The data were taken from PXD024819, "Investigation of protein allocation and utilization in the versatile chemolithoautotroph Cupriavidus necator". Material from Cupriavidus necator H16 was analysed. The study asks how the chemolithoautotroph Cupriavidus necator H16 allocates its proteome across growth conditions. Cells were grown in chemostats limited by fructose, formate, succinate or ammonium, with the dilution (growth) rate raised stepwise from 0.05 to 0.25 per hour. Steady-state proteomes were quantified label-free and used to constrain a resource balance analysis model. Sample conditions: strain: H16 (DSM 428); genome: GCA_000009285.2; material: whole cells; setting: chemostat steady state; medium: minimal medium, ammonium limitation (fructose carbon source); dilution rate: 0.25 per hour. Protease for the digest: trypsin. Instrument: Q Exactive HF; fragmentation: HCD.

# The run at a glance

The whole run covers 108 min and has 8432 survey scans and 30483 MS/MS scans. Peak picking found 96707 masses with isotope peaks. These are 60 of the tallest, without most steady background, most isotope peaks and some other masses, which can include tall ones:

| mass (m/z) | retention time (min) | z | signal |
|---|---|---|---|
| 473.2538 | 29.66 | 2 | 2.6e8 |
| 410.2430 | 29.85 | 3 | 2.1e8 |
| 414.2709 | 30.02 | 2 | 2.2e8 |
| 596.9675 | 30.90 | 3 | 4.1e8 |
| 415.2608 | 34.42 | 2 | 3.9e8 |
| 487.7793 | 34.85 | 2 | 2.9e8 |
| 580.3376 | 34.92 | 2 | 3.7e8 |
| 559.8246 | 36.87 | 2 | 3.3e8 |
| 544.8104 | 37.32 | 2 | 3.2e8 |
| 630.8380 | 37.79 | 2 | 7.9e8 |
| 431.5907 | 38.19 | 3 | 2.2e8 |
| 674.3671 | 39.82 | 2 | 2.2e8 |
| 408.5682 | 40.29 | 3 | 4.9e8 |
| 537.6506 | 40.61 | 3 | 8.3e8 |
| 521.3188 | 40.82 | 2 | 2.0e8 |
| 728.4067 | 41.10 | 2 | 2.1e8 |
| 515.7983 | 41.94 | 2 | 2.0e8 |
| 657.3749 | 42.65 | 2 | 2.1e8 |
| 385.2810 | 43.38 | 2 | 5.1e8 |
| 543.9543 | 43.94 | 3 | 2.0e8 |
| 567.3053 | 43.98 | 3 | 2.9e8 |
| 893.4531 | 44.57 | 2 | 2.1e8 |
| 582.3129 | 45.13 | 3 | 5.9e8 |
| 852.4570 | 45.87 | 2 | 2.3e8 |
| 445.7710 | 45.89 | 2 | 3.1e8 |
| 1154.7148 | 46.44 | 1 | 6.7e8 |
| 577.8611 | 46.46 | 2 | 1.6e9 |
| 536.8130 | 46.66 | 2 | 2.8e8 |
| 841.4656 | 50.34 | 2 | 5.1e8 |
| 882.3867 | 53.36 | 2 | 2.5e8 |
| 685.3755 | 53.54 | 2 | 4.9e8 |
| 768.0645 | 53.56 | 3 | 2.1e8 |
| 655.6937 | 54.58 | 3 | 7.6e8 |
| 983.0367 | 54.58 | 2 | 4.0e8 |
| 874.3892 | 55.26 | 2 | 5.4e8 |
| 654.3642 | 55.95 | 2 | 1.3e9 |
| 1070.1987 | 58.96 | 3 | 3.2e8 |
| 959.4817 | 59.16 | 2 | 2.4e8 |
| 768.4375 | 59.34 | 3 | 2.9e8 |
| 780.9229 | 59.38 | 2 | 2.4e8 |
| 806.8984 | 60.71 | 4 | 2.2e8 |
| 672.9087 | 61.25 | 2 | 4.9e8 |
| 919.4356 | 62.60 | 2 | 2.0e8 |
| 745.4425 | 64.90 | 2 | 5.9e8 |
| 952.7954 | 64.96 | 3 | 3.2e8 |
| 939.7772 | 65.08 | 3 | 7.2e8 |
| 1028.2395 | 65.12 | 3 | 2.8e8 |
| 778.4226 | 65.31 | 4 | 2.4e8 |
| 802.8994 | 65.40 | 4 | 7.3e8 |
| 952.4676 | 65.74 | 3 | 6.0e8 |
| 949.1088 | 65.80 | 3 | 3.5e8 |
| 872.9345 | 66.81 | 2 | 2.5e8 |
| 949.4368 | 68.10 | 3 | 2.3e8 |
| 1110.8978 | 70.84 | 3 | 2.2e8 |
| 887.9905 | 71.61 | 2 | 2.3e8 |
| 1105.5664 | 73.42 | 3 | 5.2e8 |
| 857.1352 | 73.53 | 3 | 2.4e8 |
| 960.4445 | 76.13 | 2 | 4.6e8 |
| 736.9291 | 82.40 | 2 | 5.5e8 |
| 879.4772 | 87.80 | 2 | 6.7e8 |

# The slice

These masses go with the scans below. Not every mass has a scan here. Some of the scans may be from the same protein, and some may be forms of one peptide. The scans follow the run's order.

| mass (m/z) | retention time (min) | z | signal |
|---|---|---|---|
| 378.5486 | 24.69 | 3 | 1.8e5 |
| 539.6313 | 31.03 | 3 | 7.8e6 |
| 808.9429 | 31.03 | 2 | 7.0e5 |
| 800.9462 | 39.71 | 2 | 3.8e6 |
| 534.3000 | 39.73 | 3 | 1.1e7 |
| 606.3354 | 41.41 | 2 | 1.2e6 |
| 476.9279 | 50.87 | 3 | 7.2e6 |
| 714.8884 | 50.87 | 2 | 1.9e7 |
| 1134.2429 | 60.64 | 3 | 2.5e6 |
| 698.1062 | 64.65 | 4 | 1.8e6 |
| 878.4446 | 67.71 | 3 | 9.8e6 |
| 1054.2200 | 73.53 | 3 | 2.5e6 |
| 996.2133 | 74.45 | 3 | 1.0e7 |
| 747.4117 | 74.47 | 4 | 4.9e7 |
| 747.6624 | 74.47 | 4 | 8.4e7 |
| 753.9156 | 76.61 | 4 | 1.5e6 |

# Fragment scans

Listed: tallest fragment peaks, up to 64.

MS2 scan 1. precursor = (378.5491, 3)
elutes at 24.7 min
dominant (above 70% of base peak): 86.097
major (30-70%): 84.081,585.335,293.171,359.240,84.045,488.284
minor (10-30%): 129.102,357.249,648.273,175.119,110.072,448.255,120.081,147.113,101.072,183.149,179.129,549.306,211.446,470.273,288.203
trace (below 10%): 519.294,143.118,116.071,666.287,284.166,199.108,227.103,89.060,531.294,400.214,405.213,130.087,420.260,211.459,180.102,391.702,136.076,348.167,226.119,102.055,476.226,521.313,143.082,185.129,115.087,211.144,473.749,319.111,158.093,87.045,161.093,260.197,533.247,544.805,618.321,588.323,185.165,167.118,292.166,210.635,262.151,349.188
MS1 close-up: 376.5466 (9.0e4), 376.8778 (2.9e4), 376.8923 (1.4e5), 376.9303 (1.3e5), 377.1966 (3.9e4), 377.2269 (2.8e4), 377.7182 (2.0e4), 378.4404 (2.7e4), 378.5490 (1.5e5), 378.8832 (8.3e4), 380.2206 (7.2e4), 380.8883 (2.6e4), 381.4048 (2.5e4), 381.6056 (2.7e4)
Rank 1: KYGVTPEALR
Assignment confidence: near certain
Competing matches: none in contention
Annotated peaks: 86.097 [imm L/I], 84.081 [imm K-NH3], 585.335 [y5], 293.171 [y5^2], 359.240 [y3], 84.045 [imm E-H2O], 488.284 [y4], 175.119 [y1], 448.255 [b4], 549.306 [b5], 470.273 [y4-H2O], 288.203 [y2], 284.166 [y5-H2O^2], 199.108 [int. TP], 227.103 [int. PE], 531.294 [b5-H2O], 420.260 [a4], 136.076 [imm Y], 102.055 [imm E], 185.129 [int. AL], 158.093 [y1-NH3], 292.166 [b2], 349.188 [b3]

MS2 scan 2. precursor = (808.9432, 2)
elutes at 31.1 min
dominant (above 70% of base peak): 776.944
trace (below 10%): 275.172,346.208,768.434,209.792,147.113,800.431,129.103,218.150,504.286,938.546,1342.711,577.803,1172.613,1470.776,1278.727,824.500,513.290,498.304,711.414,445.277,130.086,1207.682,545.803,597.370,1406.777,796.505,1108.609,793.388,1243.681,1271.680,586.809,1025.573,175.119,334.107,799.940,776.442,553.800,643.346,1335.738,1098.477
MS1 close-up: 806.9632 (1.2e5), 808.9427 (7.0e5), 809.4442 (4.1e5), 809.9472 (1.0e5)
Rank 1: RLVEVNINSM[Oxidation]VAGAK
Assignment confidence: near certain
Competing matches: none in contention
Annotated peaks: 776.944 [parent-CH4SO^2], 275.172 [y3], 346.208 [y4], 147.113 [y1], 800.431 [parent-NH3^2], 129.103 [y1-H2O], 218.150 [y2], 504.286 [b9-H2O^2], 938.546 [b8], 1342.711 [b12], 577.803 [b10-H2O^2], 1172.613 [b10], 1470.776 [b14], 824.500 [b7], 513.290 [b9^2], 498.304 [b4], 711.414 [b6], 445.277 [y5], 130.086 [y1-NH3], 1207.682 [b11-CH4SO], 597.370 [b5], 1406.777 [b14-CH4SO], 796.505 [a7], 1108.609 [b10-CH4SO], 793.388 [y8], 1243.681 [a11], 1271.680 [b11], 586.809 [b10^2], 1025.573 [b9], 799.940 [parent-H2O^2], 1335.738 [b13-CH4SO]

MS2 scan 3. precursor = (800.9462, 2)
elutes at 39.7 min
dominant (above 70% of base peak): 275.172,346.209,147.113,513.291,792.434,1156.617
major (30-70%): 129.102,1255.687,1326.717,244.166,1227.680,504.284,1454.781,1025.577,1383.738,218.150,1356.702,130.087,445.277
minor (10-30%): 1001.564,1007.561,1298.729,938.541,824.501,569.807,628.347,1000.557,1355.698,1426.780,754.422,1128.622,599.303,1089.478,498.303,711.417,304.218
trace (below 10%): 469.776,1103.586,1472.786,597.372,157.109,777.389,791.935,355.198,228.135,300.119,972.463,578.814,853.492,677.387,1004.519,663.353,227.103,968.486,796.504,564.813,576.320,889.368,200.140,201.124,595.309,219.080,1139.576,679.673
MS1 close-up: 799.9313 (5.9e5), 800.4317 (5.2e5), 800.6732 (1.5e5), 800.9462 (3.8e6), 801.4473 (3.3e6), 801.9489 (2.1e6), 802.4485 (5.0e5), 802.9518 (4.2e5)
Relative to scan 2, this peptide measures about 15.99 Da lighter. Shared peaks include that scan's b8, b9, b9^2, y1, y2, y3, y4 and y5. Moved by the same mass, divided by the ion's charge: that scan's b10 to 1156.617, b10^2 to 578.814, b11 to 1255.687, b12 to 1326.717, b14 to 1454.781.
Rank 1: RLVEVNINSMVAGAK
Assignment confidence: near certain
Competing matches: none in contention
Annotated peaks: 275.172 [y3], 346.209 [y4], 147.113 [y1], 513.291 [b9^2], 792.434 [parent-NH3^2], 1156.617 [b10], 129.102 [y1-H2O], 1255.687 [b11], 1326.717 [b12], 504.284 [b9-H2O^2], 1454.781 [b14], 1025.577 [b9], 1383.738 [b13], 218.150 [y2], 130.087 [y1-NH3], 445.277 [y5], 1007.561 [b9-H2O], 1298.729 [a12], 938.541 [b8], 824.501 [b7], 569.807 [b10-H2O^2], 628.347 [b11^2], 1426.780 [y14-H2O], 1128.622 [a10], 498.303 [b4], 711.417 [b6], 469.776 [b8^2], 1103.586 [y11], 597.372 [b5], 777.389 [y8], 791.935 [parent-H2O^2], 228.135 [int. NI], 578.814 [b10^2], 1004.519 [y10], 663.353 [y7], 796.504 [a7], 576.320 [y6], 200.140 [y2-H2O], 201.124 [y2-NH3], 219.080 [int. SM]

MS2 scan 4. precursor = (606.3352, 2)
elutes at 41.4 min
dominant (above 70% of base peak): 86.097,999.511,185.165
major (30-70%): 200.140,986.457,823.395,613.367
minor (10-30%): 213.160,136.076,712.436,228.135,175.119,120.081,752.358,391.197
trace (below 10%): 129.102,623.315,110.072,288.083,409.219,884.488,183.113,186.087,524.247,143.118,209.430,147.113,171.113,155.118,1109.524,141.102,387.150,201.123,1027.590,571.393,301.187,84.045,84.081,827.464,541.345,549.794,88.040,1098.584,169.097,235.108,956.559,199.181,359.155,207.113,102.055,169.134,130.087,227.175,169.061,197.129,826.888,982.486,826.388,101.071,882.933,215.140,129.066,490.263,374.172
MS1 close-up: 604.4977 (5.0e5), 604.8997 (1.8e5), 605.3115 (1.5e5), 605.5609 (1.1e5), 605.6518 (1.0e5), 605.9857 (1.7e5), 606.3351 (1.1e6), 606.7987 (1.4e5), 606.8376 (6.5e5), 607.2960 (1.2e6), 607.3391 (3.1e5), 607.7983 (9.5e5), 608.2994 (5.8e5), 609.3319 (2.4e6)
Rank 1: IVN[Deamidated]GDVPEVLR
Assignment confidence: near certain
Competing matches: none in contention
Annotated peaks: 86.097 [imm L/I], 999.511 [y9], 185.165 [a2], 613.367 [y5], 213.160 [b2], 712.436 [y6], 175.119 [y1], 288.083 [int. N[Deamidated]GD], 884.488 [y8], 387.150 [int. VN[Deamidated]GD], 84.045 [imm E-H2O], 827.464 [y7], 549.794 [y10^2], 88.040 [imm D], 1098.584 [y10], 102.055 [imm E], 169.134 [int. VP-CO], 197.129 [int. VP], 982.486 [y9-NH3]

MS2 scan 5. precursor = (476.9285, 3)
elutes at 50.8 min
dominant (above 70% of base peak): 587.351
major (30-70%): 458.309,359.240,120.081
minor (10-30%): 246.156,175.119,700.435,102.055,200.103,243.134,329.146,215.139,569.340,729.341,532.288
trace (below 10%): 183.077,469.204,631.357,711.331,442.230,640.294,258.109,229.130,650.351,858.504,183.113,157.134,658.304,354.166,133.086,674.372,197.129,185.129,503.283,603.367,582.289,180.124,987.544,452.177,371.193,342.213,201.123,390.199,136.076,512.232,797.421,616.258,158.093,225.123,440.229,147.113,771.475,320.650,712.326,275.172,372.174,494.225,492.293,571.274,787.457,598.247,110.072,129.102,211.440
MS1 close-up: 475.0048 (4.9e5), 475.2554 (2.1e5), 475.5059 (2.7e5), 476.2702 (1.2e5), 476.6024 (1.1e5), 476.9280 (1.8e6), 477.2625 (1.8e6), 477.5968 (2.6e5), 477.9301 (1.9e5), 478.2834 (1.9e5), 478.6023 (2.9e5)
Rank 1: AQEIESAIEVLAR
Assignment confidence: near certain
Competing matches: none in contention
Annotated peaks: 587.351 [y5], 458.309 [y4], 359.240 [y3], 246.156 [y2], 175.119 [y1], 700.435 [y6], 102.055 [imm E], 200.103 [b2], 243.134 [int. EI], 329.146 [b3], 215.139 [int. EI-CO], 569.340 [y5-H2O], 729.341 [b7], 183.077 [b2-NH3], 711.331 [b7-H2O], 442.230 [b4], 640.294 [b6-H2O], 258.109 [int. QE], 229.130 [y2-NH3], 858.504 [y8], 157.134 [int. AI-CO], 658.304 [b6], 354.166 [int. EIE-H2O], 185.129 [int. AI], 180.124 [y3^2], 987.544 [y9], 371.193 [int. QEI], 342.213 [y3-NH3], 158.093 [y1-NH3], 225.123 [int. EI-H2O], 771.475 [y7], 372.174 [int. EIE], 571.274 [b5]

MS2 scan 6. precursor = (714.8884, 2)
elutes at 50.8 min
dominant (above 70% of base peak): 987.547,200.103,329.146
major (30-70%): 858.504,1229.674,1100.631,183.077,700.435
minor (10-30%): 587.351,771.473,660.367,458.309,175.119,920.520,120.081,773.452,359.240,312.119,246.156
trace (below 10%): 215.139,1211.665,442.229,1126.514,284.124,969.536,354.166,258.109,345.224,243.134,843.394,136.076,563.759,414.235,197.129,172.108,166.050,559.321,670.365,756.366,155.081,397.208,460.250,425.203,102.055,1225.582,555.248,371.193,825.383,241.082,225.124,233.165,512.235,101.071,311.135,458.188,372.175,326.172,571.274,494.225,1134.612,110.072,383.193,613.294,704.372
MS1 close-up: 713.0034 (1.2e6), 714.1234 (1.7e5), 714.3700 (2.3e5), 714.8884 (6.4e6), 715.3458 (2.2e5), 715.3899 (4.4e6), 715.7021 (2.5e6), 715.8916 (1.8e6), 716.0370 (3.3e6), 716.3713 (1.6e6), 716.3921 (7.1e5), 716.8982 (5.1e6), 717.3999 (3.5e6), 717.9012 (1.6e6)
The same neutral mass as scan 5, at another charge and at about the same time. Shared peaks include scan 5's y2, y3, y4, y5, y6, y7, y8 and y9.
Rank 1: AQEIESAIEVLAR
Assignment confidence: near certain
Competing matches: none in contention
Annotated peaks: 987.547 [y9], 200.103 [b2], 329.146 [b3], 858.504 [y8], 1229.674 [y11], 1100.631 [y10], 183.077 [b2-NH3], 700.435 [y6], 587.351 [y5], 771.473 [y7], 458.309 [y4], 175.119 [y1], 359.240 [y3], 312.119 [b3-NH3], 246.156 [y2], 215.139 [int. EI-CO], 1211.665 [y11-H2O], 442.229 [b4], 969.536 [y9-H2O], 354.166 [int. EIE-H2O], 258.109 [int. QE], 243.134 [int. EI], 414.235 [a4], 172.108 [a2], 670.365 [y12-H2O^2], 425.203 [b4-NH3], 102.055 [imm E], 371.193 [int. QEI], 225.124 [int. EI-H2O], 101.071 [imm Q], 311.135 [b3-H2O], 372.175 [int. EIE], 571.274 [b5]

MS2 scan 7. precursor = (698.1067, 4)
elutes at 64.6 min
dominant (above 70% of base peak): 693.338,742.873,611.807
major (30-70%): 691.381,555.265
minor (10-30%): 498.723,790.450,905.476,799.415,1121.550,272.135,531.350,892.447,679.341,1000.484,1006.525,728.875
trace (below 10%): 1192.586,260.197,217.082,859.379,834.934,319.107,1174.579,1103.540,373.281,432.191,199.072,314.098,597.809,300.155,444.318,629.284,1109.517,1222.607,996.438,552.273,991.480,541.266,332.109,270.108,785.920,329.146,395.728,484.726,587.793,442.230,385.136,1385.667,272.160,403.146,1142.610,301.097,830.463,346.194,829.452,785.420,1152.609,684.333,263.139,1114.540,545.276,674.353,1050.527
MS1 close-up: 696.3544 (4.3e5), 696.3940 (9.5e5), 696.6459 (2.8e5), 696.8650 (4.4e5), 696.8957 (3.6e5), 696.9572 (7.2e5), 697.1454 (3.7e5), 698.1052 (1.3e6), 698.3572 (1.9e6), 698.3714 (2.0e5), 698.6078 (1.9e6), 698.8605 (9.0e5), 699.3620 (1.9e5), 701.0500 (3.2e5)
Rank 1: RN[Deamidated]ELDTEHLLYVLADTDVC[Carbamidomethyl]SALLK
Assignment confidence: near certain
Competing matches: none in contention
Annotated peaks: 693.338 [b11^2], 742.873 [b12^2], 611.807 [b10^2], 691.381 [y6], 555.265 [b9^2], 498.723 [b8^2], 790.450 [y7], 905.476 [y8], 799.415 [b13^2], 1121.550 [y10], 272.135 [b2], 531.350 [y5], 892.447 [b15^2], 1000.484 [b17^2], 1006.525 [y9], 1192.586 [y11], 260.197 [y2], 217.082 [int. DT], 859.379 [b7], 834.934 [b14^2], 319.107 [int. C[Carbamidomethyl]SA], 1174.579 [y11-H2O], 1103.540 [y10-H2O], 373.281 [y3], 432.191 [int. C[Carbamidomethyl]SAL], 199.072 [int. DT-H2O], 314.098 [int. DTD-H2O], 300.155 [int. LAD], 444.318 [y4], 629.284 [b5], 1109.517 [b9], 1222.607 [b10], 996.438 [b8], 552.273 [y10-H2O^2], 991.480 [b17-H2O^2], 332.109 [int. DTD], 395.728 [y7^2], 587.793 [y11-H2O^2], 1385.667 [b11], 272.160 [int. SAL], 403.146 [int. ADTD], 301.097 [int. C[Carbamidomethyl]SA-H2O], 346.194 [y6^2], 684.333 [b11-H2O^2], 263.139 [int. YV], 674.353 [y6-NH3]

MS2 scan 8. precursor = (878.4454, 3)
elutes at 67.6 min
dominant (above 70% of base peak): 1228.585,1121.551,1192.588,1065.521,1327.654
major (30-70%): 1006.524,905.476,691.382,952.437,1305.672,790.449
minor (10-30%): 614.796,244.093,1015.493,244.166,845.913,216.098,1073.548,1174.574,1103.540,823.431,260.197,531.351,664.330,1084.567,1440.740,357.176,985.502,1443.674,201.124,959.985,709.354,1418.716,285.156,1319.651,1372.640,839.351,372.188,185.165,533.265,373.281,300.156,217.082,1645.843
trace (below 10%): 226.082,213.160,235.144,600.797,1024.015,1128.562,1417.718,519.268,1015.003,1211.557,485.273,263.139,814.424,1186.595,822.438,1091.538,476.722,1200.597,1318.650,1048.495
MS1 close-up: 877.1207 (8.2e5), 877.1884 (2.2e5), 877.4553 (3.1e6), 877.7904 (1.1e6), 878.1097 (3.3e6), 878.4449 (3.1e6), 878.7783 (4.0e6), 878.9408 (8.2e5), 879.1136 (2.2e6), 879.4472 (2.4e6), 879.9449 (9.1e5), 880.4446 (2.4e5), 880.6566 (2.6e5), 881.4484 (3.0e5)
Rank 1: NELDTEHLLYVLADTDVC[Carbamidomethyl]SALLK as its M+1 isotope
Assignment confidence: near certain
Competing matches: none in contention
Annotated peaks: 1228.585 [b10], 1121.551 [y10], 1192.588 [y11], 1065.521 [b9], 1327.654 [b11], 1006.524 [y9], 905.476 [y8], 691.382 [y6], 952.437 [b8], 1305.672 [y12], 790.449 [y7], 614.796 [b10^2], 244.093 [b2], 216.098 [a2], 1174.574 [y11-H2O], 1103.540 [y10-H2O], 260.197 [y2], 531.351 [y5], 664.330 [b11^2], 1440.740 [b12], 357.176 [b3], 839.351 [b7], 185.165 [int. VL-CO], 533.265 [b9^2], 373.281 [y3], 300.156 [int. LAD], 217.082 [int. DT], 226.082 [b2-H2O], 213.160 [int. VL], 235.144 [int. YV-CO], 1211.557 [b10-NH3], 263.139 [int. YV], 476.722 [b8^2], 1200.597 [a10], 1048.495 [b9-NH3]

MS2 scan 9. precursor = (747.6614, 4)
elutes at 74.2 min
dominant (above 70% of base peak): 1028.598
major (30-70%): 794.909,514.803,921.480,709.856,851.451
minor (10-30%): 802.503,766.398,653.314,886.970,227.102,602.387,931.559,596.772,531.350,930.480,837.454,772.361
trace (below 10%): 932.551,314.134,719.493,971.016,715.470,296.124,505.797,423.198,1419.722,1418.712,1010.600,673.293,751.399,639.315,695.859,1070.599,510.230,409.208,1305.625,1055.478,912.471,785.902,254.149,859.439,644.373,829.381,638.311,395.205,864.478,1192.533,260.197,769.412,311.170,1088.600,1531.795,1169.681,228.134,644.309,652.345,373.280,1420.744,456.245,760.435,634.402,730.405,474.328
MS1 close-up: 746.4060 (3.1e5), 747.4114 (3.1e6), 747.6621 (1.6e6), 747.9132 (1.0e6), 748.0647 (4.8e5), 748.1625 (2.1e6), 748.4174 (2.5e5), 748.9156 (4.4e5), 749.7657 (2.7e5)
Rank 1: DLGHSYVGPEHLLIGLASVPESIAGTLLK as its M+1 isotope
Assignment confidence: near certain
Competing matches: none in contention
Annotated peaks: 1028.598 [y10], 794.909 [b15^2], 514.803 [y10^2], 921.480 [b18-H2O^2], 709.856 [b13^2], 851.451 [b16^2], 802.503 [y8], 766.398 [b14^2], 653.314 [b12^2], 886.970 [b17^2], 227.102 [int. PE], 602.387 [y6], 596.772 [b11^2], 531.350 [y5], 930.480 [b18^2], 772.361 [b7], 314.134 [int. PES], 971.016 [b19-H2O^2], 715.470 [y7], 296.124 [int. PES-H2O], 505.797 [y10-H2O^2], 423.198 [b4], 1419.722 [b13 isotope], 1418.712 [b13], 673.293 [b6], 510.230 [b5], 1305.625 [b12], 1055.478 [b10], 785.902 [b15-H2O^2], 254.149 [int. VGP], 829.381 [b8], 395.205 [a4], 1192.533 [b11], 260.197 [y2], 1531.795 [b14], 644.309 [b12-H2O^2], 373.280 [y3], 474.328 [y4]

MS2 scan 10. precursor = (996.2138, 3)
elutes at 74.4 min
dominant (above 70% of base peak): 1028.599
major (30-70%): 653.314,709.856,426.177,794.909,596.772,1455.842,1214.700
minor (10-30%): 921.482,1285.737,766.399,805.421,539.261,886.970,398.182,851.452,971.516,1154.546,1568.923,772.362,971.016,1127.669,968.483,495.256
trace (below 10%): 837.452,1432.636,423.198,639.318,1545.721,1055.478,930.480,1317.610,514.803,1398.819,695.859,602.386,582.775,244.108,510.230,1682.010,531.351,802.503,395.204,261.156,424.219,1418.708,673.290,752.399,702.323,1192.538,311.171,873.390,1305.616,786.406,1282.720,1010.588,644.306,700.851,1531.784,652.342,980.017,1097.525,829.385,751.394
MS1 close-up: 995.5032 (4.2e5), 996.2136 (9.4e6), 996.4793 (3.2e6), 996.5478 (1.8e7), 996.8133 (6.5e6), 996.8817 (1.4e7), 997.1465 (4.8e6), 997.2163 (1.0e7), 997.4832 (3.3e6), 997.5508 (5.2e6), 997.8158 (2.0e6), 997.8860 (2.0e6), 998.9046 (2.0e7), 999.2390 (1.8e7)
Rank 1: DLGHSYVGPEHLLIGLASVPESIAGTLLK
Assignment confidence: near certain
Competing matches: none in contention
Annotated peaks: 1028.599 [y10], 653.314 [b12^2], 709.856 [b13^2], 794.909 [b15^2], 596.772 [b11^2], 1455.842 [y15], 1214.700 [y12], 921.482 [b18-H2O^2], 1285.737 [y13], 766.399 [b14^2], 886.970 [b17^2], 851.452 [b16^2], 971.516 [b19-H2O^2 isotope], 1568.923 [y16], 772.362 [b7], 971.016 [b19-H2O^2], 1127.669 [y11], 423.198 [b4], 1055.478 [b10], 930.480 [b18^2], 514.803 [y10^2], 1398.819 [y14], 602.386 [y6], 510.230 [b5], 1682.010 [y17], 531.351 [y5], 802.503 [y8], 395.204 [a4], 1418.708 [b13], 673.290 [b6], 1192.538 [b11], 1305.616 [b12], 1282.720 [y25^2], 1010.588 [y10-H2O], 644.306 [b12-H2O^2], 700.851 [b13-H2O^2], 1531.784 [b14], 980.017 [b19^2], 829.385 [b8]

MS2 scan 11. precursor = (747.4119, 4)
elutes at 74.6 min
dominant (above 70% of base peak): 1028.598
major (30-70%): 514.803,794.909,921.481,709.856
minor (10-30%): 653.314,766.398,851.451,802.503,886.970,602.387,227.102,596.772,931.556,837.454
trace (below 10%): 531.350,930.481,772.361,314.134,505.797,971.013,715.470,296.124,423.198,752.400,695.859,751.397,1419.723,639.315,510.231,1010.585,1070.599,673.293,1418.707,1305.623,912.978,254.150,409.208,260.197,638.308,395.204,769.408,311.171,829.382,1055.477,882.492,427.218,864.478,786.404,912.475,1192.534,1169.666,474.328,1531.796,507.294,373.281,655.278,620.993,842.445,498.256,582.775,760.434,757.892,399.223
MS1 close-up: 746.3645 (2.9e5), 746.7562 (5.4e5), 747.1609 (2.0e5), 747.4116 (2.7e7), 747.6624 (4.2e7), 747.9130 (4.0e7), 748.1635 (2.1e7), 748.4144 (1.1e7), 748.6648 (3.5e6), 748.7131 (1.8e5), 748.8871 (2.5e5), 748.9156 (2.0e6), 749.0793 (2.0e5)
The same neutral mass as scan 10, in a different charge state and at about the same time. Shared peaks include scan 10's b16^2, b17^2, b18^2, y5, y6, y8, y10 and y10^2.
Rank 1: DLGHSYVGPEHLLIGLASVPESIAGTLLK
Assignment confidence: near certain
Competing matches: none in contention
Annotated peaks: 1028.598 [y10], 514.803 [y10^2], 794.909 [b15^2], 921.481 [b18-H2O^2], 709.856 [b13^2], 653.314 [b12^2], 766.398 [b14^2], 851.451 [b16^2], 802.503 [y8], 886.970 [b17^2], 602.387 [y6], 227.102 [int. PE], 596.772 [b11^2], 531.350 [y5], 930.481 [b18^2], 772.361 [b7], 314.134 [int. PES], 505.797 [y10-H2O^2], 971.013 [b19-H2O^2], 715.470 [y7], 296.124 [int. PES-H2O], 423.198 [b4], 510.231 [b5], 1010.585 [y10-H2O], 673.293 [b6], 1418.707 [b13], 1305.623 [b12], 254.150 [int. VGP], 260.197 [y2], 395.204 [a4], 829.382 [b8], 1055.477 [b10], 427.218 [int. PESI], 1192.534 [b11], 474.328 [y4], 1531.796 [b14], 373.281 [y3], 655.278 [b6-H2O], 842.445 [b16-H2O^2], 498.256 [int. PESIA]

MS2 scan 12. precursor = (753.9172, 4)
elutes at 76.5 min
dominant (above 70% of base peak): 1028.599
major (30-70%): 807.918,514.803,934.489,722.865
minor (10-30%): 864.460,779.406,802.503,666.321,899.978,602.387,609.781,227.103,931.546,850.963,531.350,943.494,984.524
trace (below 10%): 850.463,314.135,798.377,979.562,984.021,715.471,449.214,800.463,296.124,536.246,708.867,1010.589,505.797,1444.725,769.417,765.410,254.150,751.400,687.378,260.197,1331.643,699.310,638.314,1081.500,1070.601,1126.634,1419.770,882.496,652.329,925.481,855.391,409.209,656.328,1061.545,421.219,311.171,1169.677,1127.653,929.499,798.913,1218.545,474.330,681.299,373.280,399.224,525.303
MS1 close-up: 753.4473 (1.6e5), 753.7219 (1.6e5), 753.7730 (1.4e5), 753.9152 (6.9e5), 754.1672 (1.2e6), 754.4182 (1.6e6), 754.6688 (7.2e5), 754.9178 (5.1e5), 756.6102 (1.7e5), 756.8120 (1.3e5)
Against scan 10, this peptide measures about 26.02 Da heavier. Recurring here: that scan's y5, y6, y8, y10 and y10^2. Moved by the same mass: scan 10's b4 to 449.214, b5 to 536.246, b6 to 699.310, b7 to 798.377, b8 to 855.391.
Rank 1: [Delta:H(2)C(2)]-DLGHSYVGPEHLLIGLASVPESIAGTLLK
Assignment confidence: likely
Competing matches: none in contention
Annotated peaks: 1028.599 [y10], 807.918 [b15^2], 514.803 [y10^2], 934.489 [b18-H2O^2], 722.865 [b13^2], 864.460 [b16^2], 779.406 [b14^2], 802.503 [y8], 666.321 [b12^2], 899.978 [b17^2], 602.387 [y6], 609.781 [b11^2], 227.103 [int. PE], 931.546 [y9], 531.350 [y5], 943.494 [b18^2], 984.524 [b19-H2O^2 isotope], 314.135 [int. PES], 798.377 [b7], 984.021 [b19-H2O^2], 715.471 [y7], 449.214 [b4], 296.124 [int. PES-H2O], 536.246 [b5], 1010.589 [y10-H2O], 505.797 [y10-H2O^2], 1444.725 [b13], 254.150 [int. VGP], 260.197 [y2], 1331.643 [b12], 699.310 [b6], 1081.500 [b10], 855.391 [b8], 421.219 [a4], 798.913 [b15-H2O^2], 1218.545 [b11], 474.330 [y4], 681.299 [b6-H2O], 373.280 [y3]

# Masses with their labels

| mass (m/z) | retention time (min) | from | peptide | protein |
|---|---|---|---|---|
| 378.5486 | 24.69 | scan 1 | KYGVTPEALR | clpC2 |
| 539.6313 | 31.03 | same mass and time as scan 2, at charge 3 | RLVEVNINSM[Oxidation]VAGAK | clpC2 |
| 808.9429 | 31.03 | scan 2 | RLVEVNINSM[Oxidation]VAGAK | clpC2 |
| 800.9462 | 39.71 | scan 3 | RLVEVNINSMVAGAK | clpC2 |
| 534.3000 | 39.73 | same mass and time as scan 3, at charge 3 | RLVEVNINSMVAGAK | clpC2 |
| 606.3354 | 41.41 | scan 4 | IVN[Deamidated]GDVPEVLR | clpC2 |
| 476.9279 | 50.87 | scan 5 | AQEIESAIEVLAR | clpC2 |
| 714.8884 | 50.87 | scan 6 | AQEIESAIEVLAR | clpC2 |
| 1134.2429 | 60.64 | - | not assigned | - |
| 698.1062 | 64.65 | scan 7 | RN[Deamidated]ELDTEHLLYVLADTDVC[Carbamidomethyl]SALLK | clpC2 |
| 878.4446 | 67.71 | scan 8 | NELDTEHLLYVLADTDVC[Carbamidomethyl]SALLK as its M+1 isotope | clpC2 |
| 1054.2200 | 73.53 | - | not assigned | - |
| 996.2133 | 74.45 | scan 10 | DLGHSYVGPEHLLIGLASVPESIAGTLLK | clpC2 |
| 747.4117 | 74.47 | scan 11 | DLGHSYVGPEHLLIGLASVPESIAGTLLK | clpC2 |
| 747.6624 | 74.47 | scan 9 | DLGHSYVGPEHLLIGLASVPESIAGTLLK as its M+1 isotope | clpC2 |
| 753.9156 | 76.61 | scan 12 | [Delta:H(2)C(2)]-DLGHSYVGPEHLLIGLASVPESIAGTLLK (uncertain) | clpC2, if the peptide is right |

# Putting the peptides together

- Scans 1, 2, 3, 4, 5, 6, 7, 8, 9, 10 and 11: 7 peptides of ATP-dependent Clp protease ATP-binding subunit (clpC2, Q0K1F3). These scans cover residues 111-134, 184-222, 270-282, 309-319 and 322-336 of its 924 residues. Scan 12 may belong here too.